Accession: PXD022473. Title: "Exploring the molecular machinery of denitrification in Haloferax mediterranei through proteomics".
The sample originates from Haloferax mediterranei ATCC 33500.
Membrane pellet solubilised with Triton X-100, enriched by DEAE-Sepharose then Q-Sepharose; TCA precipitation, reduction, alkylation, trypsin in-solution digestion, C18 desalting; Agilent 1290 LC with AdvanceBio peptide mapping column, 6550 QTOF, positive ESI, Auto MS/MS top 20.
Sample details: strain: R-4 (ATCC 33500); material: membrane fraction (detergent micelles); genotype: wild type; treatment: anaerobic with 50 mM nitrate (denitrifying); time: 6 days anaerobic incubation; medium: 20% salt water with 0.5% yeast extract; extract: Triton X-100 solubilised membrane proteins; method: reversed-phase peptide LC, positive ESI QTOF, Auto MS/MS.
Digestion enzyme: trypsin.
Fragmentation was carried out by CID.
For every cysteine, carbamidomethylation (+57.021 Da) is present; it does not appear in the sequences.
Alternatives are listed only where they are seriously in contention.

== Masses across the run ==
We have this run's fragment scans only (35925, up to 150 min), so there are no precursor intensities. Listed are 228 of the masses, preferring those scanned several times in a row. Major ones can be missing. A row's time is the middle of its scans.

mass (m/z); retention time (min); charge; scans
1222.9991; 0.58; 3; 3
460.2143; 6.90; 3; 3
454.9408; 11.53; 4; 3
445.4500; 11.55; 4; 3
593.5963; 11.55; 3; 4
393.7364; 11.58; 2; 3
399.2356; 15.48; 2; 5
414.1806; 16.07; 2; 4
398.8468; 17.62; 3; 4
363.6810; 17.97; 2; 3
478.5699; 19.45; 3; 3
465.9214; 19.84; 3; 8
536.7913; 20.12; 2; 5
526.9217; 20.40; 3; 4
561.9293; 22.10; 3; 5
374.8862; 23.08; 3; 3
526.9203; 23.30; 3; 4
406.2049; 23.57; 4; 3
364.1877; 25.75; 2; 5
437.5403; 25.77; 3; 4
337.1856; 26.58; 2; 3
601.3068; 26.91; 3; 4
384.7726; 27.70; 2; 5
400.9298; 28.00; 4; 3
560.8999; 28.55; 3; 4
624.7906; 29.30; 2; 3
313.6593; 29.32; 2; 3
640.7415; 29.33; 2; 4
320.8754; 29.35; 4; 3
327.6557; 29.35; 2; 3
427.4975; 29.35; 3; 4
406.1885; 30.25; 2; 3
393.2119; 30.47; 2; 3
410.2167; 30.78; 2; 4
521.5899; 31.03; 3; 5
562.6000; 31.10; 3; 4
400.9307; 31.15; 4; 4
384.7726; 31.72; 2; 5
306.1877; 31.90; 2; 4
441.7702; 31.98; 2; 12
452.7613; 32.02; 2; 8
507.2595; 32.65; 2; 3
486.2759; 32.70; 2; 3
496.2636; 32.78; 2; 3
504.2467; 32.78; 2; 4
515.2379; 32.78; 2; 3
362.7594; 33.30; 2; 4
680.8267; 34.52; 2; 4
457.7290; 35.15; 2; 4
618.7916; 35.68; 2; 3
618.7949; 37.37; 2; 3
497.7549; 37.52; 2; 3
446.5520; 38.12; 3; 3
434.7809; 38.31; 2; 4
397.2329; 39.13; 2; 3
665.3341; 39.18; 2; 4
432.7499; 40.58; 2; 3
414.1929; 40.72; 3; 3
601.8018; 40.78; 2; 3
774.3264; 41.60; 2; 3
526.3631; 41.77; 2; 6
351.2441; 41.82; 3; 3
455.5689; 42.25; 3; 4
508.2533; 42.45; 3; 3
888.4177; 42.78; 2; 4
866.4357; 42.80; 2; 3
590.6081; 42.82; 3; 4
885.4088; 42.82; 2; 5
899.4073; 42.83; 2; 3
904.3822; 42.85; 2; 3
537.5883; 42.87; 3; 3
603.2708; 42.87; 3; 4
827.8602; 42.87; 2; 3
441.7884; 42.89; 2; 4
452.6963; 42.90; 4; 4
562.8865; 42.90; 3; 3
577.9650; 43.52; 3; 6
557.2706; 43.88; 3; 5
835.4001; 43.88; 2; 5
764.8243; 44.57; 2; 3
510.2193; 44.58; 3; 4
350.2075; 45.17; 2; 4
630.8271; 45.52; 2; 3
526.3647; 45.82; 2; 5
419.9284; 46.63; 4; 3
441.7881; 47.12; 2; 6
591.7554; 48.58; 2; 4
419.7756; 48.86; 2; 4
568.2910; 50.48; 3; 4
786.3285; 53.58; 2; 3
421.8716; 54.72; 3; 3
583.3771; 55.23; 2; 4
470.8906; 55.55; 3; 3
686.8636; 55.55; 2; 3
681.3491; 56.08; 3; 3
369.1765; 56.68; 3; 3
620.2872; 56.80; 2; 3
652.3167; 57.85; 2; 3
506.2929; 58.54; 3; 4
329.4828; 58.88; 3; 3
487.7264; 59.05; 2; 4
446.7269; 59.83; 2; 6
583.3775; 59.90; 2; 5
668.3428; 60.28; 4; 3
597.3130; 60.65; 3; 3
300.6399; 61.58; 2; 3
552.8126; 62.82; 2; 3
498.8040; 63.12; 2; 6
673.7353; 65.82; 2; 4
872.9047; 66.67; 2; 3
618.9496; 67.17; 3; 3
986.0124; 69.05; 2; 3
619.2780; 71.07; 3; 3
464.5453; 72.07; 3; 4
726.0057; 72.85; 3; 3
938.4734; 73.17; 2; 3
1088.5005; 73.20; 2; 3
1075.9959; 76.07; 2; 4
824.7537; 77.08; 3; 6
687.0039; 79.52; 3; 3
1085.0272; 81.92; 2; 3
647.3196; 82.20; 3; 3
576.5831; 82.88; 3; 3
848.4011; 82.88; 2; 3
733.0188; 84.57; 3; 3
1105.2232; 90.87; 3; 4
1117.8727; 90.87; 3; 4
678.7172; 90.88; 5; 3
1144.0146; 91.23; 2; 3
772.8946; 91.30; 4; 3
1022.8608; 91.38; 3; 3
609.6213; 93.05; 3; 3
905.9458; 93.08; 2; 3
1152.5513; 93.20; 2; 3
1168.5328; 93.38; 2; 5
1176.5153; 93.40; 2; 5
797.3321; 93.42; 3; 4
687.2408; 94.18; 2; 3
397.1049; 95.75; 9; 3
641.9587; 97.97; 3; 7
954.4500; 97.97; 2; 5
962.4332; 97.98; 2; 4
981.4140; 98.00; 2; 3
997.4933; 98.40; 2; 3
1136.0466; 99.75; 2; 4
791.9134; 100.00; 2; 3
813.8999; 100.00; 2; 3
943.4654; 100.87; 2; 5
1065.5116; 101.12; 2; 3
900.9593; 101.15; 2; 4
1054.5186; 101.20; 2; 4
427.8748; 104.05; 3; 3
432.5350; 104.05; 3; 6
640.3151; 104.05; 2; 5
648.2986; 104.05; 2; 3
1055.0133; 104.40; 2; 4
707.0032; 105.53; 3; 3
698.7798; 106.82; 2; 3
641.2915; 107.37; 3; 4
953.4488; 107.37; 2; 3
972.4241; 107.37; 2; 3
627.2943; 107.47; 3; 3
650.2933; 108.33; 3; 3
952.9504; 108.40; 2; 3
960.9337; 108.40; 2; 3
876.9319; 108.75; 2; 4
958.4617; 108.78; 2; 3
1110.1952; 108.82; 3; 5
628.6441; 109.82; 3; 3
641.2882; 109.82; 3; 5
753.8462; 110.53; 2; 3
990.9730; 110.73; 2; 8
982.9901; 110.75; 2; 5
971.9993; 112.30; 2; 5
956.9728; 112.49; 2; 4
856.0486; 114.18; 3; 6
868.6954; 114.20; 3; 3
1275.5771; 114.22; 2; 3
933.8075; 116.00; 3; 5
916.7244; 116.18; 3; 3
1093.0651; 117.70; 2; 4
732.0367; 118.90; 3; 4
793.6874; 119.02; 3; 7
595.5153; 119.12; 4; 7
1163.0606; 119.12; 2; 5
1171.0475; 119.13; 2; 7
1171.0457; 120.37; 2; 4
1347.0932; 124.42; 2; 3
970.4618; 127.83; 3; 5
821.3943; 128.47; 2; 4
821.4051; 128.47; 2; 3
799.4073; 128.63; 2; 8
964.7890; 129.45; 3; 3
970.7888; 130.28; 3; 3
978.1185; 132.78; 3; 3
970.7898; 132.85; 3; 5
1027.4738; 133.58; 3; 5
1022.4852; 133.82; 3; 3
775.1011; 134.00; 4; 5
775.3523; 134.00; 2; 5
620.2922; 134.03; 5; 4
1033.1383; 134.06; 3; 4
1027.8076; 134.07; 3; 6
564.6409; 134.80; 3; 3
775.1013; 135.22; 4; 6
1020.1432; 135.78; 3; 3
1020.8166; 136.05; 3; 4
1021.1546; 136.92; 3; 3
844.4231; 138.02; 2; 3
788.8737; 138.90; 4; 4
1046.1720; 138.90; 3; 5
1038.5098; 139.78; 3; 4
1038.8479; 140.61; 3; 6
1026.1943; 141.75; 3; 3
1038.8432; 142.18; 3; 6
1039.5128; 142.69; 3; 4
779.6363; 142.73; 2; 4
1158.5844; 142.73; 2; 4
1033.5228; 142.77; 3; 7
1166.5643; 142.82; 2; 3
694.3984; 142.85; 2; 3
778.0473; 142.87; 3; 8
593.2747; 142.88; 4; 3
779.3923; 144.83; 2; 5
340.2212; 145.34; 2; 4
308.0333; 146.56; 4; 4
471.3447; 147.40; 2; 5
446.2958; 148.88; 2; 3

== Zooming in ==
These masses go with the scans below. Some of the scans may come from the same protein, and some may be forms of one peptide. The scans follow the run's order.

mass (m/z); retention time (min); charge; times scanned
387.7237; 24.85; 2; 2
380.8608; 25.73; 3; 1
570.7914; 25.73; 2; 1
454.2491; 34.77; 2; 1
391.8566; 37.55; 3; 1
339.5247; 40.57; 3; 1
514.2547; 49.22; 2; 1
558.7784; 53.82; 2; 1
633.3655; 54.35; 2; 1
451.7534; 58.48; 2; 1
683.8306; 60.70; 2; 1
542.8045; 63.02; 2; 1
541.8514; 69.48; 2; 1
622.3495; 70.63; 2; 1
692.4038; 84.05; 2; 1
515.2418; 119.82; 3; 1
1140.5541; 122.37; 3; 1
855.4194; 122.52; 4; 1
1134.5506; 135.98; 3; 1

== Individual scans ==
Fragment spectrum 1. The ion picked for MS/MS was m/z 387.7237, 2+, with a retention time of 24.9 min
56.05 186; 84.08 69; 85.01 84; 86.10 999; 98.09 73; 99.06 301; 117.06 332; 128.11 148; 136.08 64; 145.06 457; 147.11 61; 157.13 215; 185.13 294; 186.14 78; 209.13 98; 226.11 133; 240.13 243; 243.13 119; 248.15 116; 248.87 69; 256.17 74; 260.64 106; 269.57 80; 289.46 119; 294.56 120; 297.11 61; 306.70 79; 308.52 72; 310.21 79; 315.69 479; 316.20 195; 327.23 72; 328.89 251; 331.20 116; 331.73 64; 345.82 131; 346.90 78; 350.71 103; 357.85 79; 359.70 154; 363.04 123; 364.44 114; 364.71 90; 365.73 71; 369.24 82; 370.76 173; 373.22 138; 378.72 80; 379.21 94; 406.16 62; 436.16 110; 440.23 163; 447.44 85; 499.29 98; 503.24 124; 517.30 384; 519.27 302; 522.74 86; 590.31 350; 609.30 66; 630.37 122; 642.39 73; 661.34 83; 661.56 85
First choice: IAAGMVGR - speculative, 25%
Peak annotations: {"86.10": "Imm-L/I", "157.13": "a2", "185.13": "b2", "256.17": "b3", "331.20": "y3", "378.72": "p-H2O^2", "379.21": "p-NH3^2", "519.27": "y5", "590.31": "y6", "661.34": "y7"}

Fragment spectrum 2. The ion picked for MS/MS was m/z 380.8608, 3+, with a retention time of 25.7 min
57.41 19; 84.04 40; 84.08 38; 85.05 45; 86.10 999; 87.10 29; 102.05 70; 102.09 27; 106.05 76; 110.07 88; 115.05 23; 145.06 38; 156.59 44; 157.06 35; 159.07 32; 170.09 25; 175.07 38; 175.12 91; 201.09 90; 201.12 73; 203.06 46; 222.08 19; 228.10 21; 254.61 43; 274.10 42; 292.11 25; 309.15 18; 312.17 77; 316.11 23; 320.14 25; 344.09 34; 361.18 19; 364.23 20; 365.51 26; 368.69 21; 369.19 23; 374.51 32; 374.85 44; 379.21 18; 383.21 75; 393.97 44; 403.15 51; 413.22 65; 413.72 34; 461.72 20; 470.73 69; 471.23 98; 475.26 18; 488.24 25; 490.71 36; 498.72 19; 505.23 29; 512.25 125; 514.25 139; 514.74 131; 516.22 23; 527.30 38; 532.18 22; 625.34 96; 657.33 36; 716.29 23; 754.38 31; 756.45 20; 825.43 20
First choice: LSDAELEAHR - firm, 99%
Peak annotations: {"84.04": "Imm-E-H2O", "86.10": "Imm-L/I", "87.10": "Imm-L/I M+1", "102.05": "Imm-E", "110.07": "Imm-H", "156.59": "y2^2", "175.07": "internal SD-CO", "175.12": "y1", "201.09": "internal AE", "201.12": "b2", "203.06": "internal SD", "274.10": "internal SDA", "312.17": "y2", "316.11": "internal DAE", "368.69": "y6-H2O^2", "383.21": "y3", "403.15": "internal SDAE", "413.22": "y7^2", "461.72": "y8-H2O^2", "470.73": "y8^2", "505.23": "y9-H2O^2", "512.25": "y4", "514.25": "y9^2", "516.22": "b5", "625.34": "y5", "754.38": "y6", "825.43": "y7"}

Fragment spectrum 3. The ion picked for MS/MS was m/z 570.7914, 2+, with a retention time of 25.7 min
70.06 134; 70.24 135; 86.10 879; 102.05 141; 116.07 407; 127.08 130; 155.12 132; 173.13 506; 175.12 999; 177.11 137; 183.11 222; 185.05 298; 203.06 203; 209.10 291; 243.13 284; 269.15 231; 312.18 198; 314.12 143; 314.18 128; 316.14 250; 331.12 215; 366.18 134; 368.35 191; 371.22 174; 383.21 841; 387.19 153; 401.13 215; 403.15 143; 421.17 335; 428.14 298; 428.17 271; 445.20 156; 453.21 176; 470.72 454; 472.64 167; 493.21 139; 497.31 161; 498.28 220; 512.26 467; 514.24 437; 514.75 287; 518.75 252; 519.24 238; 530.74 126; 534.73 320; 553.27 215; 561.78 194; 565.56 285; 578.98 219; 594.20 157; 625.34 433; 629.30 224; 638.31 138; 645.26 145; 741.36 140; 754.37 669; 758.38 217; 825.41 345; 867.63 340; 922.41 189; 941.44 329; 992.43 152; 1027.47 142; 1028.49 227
The same neutral mass as scan 2, at another charge and at about the same time. The peaks in common include that scan's y2, y3, y4, y5, y6, y7, y8^2 and y9^2.
First choice: LSDAELEAHR - good, 90%
Peak annotations: {"86.10": "Imm-L/I", "102.05": "Imm-E", "173.13": "a2", "175.12": "y1", "183.11": "b2-H2O", "243.13": "internal EL", "312.18": "y2", "366.18": "y3-NH3", "383.21": "y3", "387.19": "b4", "470.72": "y8^2", "512.26": "y4", "514.24": "y9^2", "561.78": "p-H2O^2", "625.34": "y5", "629.30": "b6", "754.37": "y6", "825.41": "y7", "922.41": "y8-H2O", "1027.47": "y9"}

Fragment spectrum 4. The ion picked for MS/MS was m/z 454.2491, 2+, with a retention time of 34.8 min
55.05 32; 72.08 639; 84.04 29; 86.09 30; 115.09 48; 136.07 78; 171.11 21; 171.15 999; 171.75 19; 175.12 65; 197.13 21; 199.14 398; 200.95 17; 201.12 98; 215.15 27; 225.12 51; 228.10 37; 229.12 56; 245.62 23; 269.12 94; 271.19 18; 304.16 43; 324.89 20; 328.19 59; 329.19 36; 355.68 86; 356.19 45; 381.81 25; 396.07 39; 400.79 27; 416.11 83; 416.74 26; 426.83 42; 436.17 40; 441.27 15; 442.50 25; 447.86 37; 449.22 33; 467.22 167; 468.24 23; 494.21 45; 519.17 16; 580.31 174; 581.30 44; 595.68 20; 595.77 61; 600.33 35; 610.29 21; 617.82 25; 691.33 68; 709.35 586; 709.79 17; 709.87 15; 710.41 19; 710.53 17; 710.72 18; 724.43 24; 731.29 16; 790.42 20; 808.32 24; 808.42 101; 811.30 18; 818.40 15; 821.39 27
First choice: VVELYER - firm, 99%
Peak annotations: {"72.08": "Imm-V", "136.07": "Imm-Y", "171.15": "a2", "175.12": "y1", "199.14": "b2", "304.16": "y2", "328.19": "b3", "441.27": "b4", "449.22": "y3-H2O", "467.22": "y3", "580.31": "y4", "691.33": "y5-H2O", "709.35": "y5", "790.42": "y6-H2O", "808.42": "y6"}

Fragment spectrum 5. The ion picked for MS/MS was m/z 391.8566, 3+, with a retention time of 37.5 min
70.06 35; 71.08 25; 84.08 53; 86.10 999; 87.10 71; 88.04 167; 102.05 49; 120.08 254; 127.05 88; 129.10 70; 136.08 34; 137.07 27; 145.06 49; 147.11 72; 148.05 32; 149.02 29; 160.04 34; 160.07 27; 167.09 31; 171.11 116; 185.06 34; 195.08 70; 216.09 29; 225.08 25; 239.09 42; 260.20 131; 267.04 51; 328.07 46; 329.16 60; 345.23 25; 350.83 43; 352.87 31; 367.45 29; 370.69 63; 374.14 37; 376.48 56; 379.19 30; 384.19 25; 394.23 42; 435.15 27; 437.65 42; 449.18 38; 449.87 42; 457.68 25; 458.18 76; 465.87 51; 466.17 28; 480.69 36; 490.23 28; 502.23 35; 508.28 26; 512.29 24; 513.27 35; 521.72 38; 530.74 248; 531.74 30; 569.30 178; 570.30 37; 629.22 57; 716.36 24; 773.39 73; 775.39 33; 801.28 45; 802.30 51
First choice: LGDDGFGHDLK - firm, 99%
Peak annotations: {"84.08": "Imm-K-NH3", "86.10": "Imm-L/I", "88.04": "Imm-D", "120.08": "Imm-F", "147.11": "y1", "171.11": "b2", "260.20": "y2", "435.15": "internal DDGF", "457.68": "b9^2", "458.18": "b5", "502.23": "y9^2", "512.29": "y4", "521.72": "y10-H2O^2", "530.74": "y10^2", "569.30": "y5", "716.36": "y6", "773.39": "y7"}

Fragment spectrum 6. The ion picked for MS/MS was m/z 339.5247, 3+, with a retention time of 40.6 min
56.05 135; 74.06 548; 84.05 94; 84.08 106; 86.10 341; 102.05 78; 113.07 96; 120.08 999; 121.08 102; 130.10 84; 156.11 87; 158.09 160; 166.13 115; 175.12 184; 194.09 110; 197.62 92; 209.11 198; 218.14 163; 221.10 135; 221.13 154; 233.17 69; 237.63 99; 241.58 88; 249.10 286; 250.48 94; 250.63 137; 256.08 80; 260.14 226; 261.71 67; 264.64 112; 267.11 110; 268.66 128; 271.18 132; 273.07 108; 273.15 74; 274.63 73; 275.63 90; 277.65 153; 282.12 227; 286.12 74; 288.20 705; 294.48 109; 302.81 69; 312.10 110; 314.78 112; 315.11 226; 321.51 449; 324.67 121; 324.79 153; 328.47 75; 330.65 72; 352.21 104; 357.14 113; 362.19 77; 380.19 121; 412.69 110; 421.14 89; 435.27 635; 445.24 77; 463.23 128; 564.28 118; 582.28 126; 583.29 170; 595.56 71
First choice: EHITTFIR - firm, 99%
Peak annotations: {"74.06": "Imm-T", "84.05": "Imm-E-H2O", "86.10": "Imm-L/I", "102.05": "a1", "120.08": "Imm-F", "158.09": "y1-NH3", "175.12": "y1", "218.14": "y3^2", "249.10": "b2-H2O", "267.11": "b2", "268.66": "y4^2", "271.18": "y2-NH3", "288.20": "y2", "362.19": "b3-H2O", "380.19": "b3", "435.27": "y3", "463.23": "b4-H2O", "564.28": "b5-H2O", "582.28": "b5"}

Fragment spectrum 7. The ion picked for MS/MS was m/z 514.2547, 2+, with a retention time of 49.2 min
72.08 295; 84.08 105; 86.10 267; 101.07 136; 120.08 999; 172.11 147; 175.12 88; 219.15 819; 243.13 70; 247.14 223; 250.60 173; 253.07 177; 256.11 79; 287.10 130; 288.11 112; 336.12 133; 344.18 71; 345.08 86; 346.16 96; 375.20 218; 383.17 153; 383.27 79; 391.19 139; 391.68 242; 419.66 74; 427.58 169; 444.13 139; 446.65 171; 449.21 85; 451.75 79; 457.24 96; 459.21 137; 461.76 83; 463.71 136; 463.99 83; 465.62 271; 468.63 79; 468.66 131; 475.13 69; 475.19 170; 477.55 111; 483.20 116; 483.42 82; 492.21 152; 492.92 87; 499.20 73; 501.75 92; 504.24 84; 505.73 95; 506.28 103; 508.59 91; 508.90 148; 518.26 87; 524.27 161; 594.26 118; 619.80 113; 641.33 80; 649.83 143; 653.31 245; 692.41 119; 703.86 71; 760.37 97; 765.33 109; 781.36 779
First choice: FVQEYWR - fair, 75%
Peak annotations: {"72.08": "Imm-V", "101.07": "Imm-Q", "120.08": "Imm-F", "175.12": "y1", "219.15": "a2", "247.14": "b2", "344.18": "y2-NH3", "375.20": "b3", "391.19": "y5^2", "504.24": "b4", "524.27": "y3", "653.31": "y4", "781.36": "y5"}

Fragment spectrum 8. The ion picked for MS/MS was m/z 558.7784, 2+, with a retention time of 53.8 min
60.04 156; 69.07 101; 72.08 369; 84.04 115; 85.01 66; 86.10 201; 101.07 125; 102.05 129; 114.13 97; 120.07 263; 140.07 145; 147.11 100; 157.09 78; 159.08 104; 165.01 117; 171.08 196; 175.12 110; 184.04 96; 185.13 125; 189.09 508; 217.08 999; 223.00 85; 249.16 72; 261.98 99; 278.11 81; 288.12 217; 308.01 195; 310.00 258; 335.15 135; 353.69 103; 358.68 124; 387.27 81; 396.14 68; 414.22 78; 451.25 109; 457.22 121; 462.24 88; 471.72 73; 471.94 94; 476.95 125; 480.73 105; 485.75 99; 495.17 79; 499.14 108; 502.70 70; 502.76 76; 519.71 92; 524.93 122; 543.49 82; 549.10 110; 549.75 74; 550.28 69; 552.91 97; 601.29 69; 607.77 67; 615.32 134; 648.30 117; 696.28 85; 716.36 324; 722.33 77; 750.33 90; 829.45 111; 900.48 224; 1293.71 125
First choice: SEALTGYFTK - good, 90%
Peak annotations: {"86.10": "Imm-L/I", "147.11": "y1", "189.09": "a2", "217.08": "b2", "288.12": "b3", "358.68": "y6^2", "550.28": "p-NH3^2", "615.32": "y5", "716.36": "y6", "722.33": "b7", "829.45": "y7", "900.48": "y8"}

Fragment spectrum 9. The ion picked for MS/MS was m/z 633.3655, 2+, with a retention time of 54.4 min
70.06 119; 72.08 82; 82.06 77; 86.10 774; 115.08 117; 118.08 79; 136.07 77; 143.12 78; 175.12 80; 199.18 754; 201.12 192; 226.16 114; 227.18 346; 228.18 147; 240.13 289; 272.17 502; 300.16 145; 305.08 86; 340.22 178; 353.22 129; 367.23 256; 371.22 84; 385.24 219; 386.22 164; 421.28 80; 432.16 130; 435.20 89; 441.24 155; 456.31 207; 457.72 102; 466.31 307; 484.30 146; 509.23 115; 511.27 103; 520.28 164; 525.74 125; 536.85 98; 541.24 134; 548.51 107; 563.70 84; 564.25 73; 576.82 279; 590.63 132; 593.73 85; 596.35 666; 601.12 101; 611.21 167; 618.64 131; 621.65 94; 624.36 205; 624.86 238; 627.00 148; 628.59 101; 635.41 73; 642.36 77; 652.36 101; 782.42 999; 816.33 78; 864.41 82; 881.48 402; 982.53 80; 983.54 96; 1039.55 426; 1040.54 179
First choice: LLGTVGEPINPR - firm, 99%
Peak annotations: {"70.06": "Imm-P", "72.08": "Imm-V", "86.10": "Imm-L/I", "199.18": "a2", "201.12": "internal TV", "227.18": "b2", "272.17": "y2", "367.23": "b4-H2O", "385.24": "b4", "386.22": "y3", "466.31": "b5-H2O", "484.30": "b5", "511.27": "y10-H2O^2", "520.28": "y10^2", "576.82": "y11^2", "596.35": "y5", "624.36": "p-H2O^2", "624.86": "p-H2O^2 M+1", "652.36": "b7-H2O", "782.42": "y7", "881.48": "y8", "982.53": "y9", "983.54": "y9 M+1", "1039.55": "y10"}

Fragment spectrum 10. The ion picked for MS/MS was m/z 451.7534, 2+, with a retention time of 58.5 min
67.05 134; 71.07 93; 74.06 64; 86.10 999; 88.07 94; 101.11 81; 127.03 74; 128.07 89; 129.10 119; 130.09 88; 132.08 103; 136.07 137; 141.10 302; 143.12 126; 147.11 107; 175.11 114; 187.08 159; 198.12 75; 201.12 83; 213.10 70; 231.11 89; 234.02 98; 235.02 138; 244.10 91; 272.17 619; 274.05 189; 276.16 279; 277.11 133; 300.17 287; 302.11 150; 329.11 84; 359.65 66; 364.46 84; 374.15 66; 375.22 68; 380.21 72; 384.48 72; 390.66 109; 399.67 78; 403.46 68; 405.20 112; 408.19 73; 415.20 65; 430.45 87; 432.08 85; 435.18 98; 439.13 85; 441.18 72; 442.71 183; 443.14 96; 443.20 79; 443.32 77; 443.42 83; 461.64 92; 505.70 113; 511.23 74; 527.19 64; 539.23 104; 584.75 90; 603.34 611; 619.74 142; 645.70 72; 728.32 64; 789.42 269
First choice: LWDIVEK - firm, 99%
Peak annotations: {"86.10": "Imm-L/I", "129.10": "y1-H2O", "130.09": "y1-NH3", "147.11": "y1", "272.17": "a2", "276.16": "y2", "300.17": "b2", "375.22": "y3", "415.20": "b3", "603.34": "y5", "789.42": "y6"}

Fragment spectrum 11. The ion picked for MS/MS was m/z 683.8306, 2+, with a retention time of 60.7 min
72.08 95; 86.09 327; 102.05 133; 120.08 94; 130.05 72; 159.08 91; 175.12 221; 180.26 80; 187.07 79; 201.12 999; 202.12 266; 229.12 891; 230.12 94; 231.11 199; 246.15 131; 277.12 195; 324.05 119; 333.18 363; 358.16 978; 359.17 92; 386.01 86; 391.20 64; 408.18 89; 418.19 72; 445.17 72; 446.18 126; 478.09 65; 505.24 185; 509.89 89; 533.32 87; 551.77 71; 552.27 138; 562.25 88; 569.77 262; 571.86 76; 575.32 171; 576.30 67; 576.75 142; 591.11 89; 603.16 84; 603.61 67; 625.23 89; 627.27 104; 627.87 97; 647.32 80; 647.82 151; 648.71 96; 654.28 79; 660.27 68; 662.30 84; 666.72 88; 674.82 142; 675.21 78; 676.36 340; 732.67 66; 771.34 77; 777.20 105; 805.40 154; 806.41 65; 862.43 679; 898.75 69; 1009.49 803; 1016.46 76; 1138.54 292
First choice: DLEFGETELSAR - firm, 99%
Peak annotations: {"86.09": "Imm-L/I", "102.05": "Imm-E", "159.08": "internal SA", "175.12": "y1", "187.07": "internal GE", "201.12": "a2", "229.12": "b2", "246.15": "y2", "277.12": "internal EF", "333.18": "y3", "358.16": "b3", "505.24": "y9^2", "562.25": "b5", "569.77": "y10^2", "575.32": "y5", "674.82": "p-H2O^2", "676.36": "y6", "805.40": "y7", "862.43": "y8", "1009.49": "y9", "1016.46": "b9-H2O", "1138.54": "y10"}

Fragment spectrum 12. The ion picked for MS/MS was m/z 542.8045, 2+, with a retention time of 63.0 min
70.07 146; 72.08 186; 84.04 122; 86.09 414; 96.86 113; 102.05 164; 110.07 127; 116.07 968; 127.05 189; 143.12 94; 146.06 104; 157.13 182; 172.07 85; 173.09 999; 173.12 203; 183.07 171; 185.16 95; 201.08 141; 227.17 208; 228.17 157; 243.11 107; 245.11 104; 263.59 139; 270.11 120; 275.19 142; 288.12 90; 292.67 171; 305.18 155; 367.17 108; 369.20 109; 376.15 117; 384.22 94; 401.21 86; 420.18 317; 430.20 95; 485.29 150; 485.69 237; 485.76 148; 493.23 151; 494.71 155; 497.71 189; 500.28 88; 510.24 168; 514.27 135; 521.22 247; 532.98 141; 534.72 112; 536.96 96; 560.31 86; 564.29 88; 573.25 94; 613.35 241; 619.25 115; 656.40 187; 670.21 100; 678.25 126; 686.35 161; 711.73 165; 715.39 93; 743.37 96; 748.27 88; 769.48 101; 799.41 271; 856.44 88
First choice: IITGVEDAIGP - fair, 75%
Peak annotations: {"70.07": "Imm-P", "72.08": "Imm-V", "84.04": "Imm-E-H2O", "86.09": "Imm-L/I", "102.05": "Imm-E", "116.07": "y1", "173.09": "y2", "227.17": "b2", "613.35": "b6", "799.41": "b8"}

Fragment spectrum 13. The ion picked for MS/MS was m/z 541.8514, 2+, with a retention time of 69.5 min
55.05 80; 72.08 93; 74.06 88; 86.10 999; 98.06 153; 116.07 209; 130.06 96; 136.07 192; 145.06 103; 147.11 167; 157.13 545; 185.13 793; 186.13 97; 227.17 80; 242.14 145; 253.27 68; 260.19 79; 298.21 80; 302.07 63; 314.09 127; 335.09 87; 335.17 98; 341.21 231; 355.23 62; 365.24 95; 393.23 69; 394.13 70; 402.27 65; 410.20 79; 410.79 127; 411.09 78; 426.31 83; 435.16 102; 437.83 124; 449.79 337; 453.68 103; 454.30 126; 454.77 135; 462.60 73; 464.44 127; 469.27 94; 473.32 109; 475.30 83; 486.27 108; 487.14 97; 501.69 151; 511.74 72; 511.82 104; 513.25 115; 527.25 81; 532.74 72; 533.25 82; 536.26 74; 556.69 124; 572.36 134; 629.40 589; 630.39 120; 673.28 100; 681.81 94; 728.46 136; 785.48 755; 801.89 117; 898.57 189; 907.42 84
First choice: ALIGVGVAAAIK - firm, 99%
Peak annotations: {"72.08": "Imm-V", "86.10": "Imm-L/I", "147.11": "y1", "157.13": "a2", "185.13": "b2", "186.13": "b2 M+1", "260.19": "y2", "298.21": "b3", "355.23": "b4", "402.27": "y4", "426.31": "a5", "449.79": "y10^2", "454.30": "b5", "473.32": "y5", "629.40": "y7", "728.46": "y8", "785.48": "y9", "898.57": "y10"}

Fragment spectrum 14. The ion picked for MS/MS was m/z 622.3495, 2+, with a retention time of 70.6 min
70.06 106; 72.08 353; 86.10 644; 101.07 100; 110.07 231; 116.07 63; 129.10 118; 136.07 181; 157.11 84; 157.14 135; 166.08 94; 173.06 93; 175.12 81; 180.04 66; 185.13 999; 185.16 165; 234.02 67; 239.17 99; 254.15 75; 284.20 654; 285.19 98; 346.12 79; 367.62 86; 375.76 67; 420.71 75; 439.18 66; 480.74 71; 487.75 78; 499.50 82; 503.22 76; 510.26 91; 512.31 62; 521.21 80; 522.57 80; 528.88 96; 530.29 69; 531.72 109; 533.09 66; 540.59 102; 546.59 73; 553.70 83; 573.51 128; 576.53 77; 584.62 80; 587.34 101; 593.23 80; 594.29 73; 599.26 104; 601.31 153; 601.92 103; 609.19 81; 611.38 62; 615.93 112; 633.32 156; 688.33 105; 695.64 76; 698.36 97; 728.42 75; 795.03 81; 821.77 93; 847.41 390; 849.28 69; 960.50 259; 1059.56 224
First choice: not identified

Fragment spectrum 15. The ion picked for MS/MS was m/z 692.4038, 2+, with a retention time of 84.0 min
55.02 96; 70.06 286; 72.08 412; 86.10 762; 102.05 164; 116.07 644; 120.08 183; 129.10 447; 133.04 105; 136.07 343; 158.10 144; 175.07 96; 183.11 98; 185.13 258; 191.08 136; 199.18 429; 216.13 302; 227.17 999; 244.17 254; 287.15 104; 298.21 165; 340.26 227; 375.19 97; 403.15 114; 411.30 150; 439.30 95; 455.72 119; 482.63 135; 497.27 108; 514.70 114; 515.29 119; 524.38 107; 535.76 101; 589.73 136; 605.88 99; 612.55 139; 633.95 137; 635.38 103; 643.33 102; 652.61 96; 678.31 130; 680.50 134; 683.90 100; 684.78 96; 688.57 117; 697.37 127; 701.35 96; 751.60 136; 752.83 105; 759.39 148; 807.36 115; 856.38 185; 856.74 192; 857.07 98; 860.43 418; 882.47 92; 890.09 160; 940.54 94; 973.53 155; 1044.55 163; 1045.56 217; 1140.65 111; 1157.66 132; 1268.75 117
First choice: LLLALTEADLSKP - good, 90%
Peak annotations: {"70.06": "Imm-P", "86.10": "Imm-L/I", "116.07": "y1", "199.18": "a2", "227.17": "b2", "244.17": "y2", "340.26": "b3", "411.30": "b4", "524.38": "b5", "683.90": "p-NH3^2", "759.39": "y7", "860.43": "y8", "940.54": "b9", "973.53": "y9", "1044.55": "y10", "1140.65": "b11", "1157.66": "y11", "1268.75": "b12"}

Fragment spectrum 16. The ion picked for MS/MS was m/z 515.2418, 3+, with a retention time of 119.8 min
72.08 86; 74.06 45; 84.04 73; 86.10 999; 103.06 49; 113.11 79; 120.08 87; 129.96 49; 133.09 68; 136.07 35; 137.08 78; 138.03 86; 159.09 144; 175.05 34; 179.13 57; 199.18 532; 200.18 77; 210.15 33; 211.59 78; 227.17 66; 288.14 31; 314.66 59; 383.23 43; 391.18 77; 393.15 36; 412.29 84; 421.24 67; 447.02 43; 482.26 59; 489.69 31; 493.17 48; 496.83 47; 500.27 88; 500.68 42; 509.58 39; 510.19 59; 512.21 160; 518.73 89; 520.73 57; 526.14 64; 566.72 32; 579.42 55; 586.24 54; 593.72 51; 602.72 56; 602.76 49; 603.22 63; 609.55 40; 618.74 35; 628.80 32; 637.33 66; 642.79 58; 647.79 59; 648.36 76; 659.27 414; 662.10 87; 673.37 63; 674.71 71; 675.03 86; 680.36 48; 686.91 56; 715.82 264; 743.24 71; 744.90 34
First choice: none found

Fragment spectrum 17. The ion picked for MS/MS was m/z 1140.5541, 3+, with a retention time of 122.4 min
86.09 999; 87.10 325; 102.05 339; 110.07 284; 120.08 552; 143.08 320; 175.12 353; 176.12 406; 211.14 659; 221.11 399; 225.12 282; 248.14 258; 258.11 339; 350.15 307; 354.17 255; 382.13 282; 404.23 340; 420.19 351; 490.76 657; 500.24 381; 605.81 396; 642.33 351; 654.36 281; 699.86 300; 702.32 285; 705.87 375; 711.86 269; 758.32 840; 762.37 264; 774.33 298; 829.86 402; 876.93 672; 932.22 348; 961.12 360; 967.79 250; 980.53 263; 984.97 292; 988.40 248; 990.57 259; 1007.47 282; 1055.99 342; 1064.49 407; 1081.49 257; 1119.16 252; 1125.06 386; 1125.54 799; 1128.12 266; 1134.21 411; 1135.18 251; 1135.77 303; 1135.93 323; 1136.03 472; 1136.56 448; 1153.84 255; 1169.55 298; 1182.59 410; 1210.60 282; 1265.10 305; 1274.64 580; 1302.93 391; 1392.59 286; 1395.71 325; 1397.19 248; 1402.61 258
First choice: QEIEEELGQIPSWIENLAEPASDHSWGVVR picked at isotope +1 - fair, 80%
Peak annotations: {"86.09": "Imm-L/I", "102.05": "Imm-E", "110.07": "Imm-H", "175.12": "y1", "258.11": "b2", "354.17": "b3-NH3", "500.24": "b4", "605.81": "y11^2", "758.32": "b6", "1125.54": "y20^2", "1134.21": "p-H2O^3", "1169.55": "b10", "1210.60": "y11", "1274.64": "y23^2", "1395.71": "y25^2"}

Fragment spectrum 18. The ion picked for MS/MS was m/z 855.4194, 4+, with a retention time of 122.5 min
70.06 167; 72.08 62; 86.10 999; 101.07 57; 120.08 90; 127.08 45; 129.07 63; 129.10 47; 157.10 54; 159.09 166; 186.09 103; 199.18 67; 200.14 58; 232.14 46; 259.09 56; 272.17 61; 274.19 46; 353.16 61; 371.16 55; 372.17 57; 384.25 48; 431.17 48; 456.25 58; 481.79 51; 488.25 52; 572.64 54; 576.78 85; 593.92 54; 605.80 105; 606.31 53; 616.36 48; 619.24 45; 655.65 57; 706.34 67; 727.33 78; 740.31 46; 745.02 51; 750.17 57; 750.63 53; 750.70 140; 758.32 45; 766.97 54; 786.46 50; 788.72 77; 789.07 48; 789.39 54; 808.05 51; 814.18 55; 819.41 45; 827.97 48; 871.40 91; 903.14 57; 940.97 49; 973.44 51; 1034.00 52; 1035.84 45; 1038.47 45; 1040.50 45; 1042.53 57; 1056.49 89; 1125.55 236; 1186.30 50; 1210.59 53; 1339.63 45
First choice: QEIEEELGQIPSWIENLAEPASDHSWGVVR - good, 90%
Peak annotations: {"70.06": "Imm-P", "72.08": "Imm-V", "86.10": "Imm-L/I", "101.07": "a1", "129.10": "internal GV-CO", "157.10": "internal GV", "159.09": "Imm-W", "186.09": "internal GQ", "259.09": "internal EE", "274.19": "y2", "605.80": "y11^2", "616.36": "y5", "740.31": "b6-H2O", "750.70": "y20^3", "758.32": "b6", "819.41": "y15^2", "871.40": "b7", "1038.47": "b9-H2O", "1056.49": "b9", "1125.55": "y20^2", "1210.59": "y11", "1339.63": "y12"}

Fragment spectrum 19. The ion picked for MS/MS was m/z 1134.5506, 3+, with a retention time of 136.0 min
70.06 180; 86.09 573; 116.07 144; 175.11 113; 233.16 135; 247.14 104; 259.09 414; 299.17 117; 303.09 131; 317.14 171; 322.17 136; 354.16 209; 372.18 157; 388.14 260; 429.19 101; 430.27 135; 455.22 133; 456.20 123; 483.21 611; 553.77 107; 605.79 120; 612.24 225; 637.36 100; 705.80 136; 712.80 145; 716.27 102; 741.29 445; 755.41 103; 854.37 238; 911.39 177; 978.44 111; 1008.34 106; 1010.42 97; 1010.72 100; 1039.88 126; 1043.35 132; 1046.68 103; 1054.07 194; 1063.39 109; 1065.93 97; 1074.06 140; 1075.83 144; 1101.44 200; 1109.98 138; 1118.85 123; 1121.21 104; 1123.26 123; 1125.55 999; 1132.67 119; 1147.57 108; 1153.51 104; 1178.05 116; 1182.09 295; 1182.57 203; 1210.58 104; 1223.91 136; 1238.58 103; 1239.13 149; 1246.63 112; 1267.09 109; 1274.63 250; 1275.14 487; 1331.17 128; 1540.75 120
Relative to scan 18, the neutral mass is about 17.02 Da lighter. Shared peaks include that scan's y11, y11^2 and y20^2. Shifted by that mass: that scan's b6 to 741.29, b7 to 854.37.
First choice: (-17.03)-QEIEEELGQIPSWIENLAEPASDHSWGVVR - good, 90%
Peak annotations: {"70.06": "Imm-P", "86.09": "Imm-L/I", "259.09": "internal EE", "354.16": "b3", "429.19": "internal EELG", "430.27": "y4", "483.21": "b4", "605.79": "y11^2", "612.24": "b5", "741.29": "b6", "854.37": "b7", "911.39": "b8", "1125.55": "y20^2", "1182.09": "y21^2", "1210.58": "y11", "1274.63": "y23^2", "1331.17": "y24^2"}

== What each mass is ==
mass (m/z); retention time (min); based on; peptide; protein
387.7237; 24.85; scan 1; IAAGMVGR (only a guess); Rubrerythrin family protein (I3R4U6), if the peptide is right
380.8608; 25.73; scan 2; LSDAELEAHR; nadE
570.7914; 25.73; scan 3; LSDAELEAHR; nadE
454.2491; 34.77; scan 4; VVELYER; nadE
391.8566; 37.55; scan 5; LGDDGFGHDLK; acs
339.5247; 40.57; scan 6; EHITTFIR; nadE
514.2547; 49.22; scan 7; FVQEYWR (uncertain); acs, if the peptide is right
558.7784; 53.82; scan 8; SEALTGYFTK; nadE
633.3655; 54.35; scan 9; LLGTVGEPINPR; acs
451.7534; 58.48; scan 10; LWDIVEK; acs
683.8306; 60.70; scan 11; DLEFGETELSAR; Alkylhydroperoxidase (I3R301)
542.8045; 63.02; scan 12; IITGVEDAIGP (uncertain); acs, if the peptide is right
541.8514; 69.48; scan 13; ALIGVGVAAAIK; Alkylhydroperoxidase (I3R301)
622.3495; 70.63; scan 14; unknown; -
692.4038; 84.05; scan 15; LLLALTEADLSKP; Rubrerythrin family protein (I3R4U6)
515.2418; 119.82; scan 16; unknown; -
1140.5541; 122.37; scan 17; QEIEEELGQIPSWIENLAEPASDHSWGVVR picked at isotope +1 (uncertain); Alkylhydroperoxidase (I3R301), if the peptide is right
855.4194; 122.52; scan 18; QEIEEELGQIPSWIENLAEPASDHSWGVVR; Alkylhydroperoxidase (I3R301)
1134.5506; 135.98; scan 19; (-17.03)-QEIEEELGQIPSWIENLAEPASDHSWGVVR; Alkylhydroperoxidase (I3R301)

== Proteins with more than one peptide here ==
- Scans 2, 3, 4, 6 and 8: 4 peptides of NH(3)-dependent NAD(+) synthetase (nadE, I3R5Z8). These scans cover residues 17-34, 156-165 and 254-260 of its 276 residues.
- Scans 5, 9 and 10: 3 peptides of Acetate--CoA ligase (acs, I3R2Y1). These scans cover residues 227-237, 349-355 and 389-400 of its 662 residues. Scans 7 and 12 may belong here too.
- Scans 11, 13, 18 and 19: 3 peptides of Alkylhydroperoxidase (HFX_0890, I3R301). These scans cover residues 8-49 and 52-63 of its 132 residues. Scan 17 may belong here too.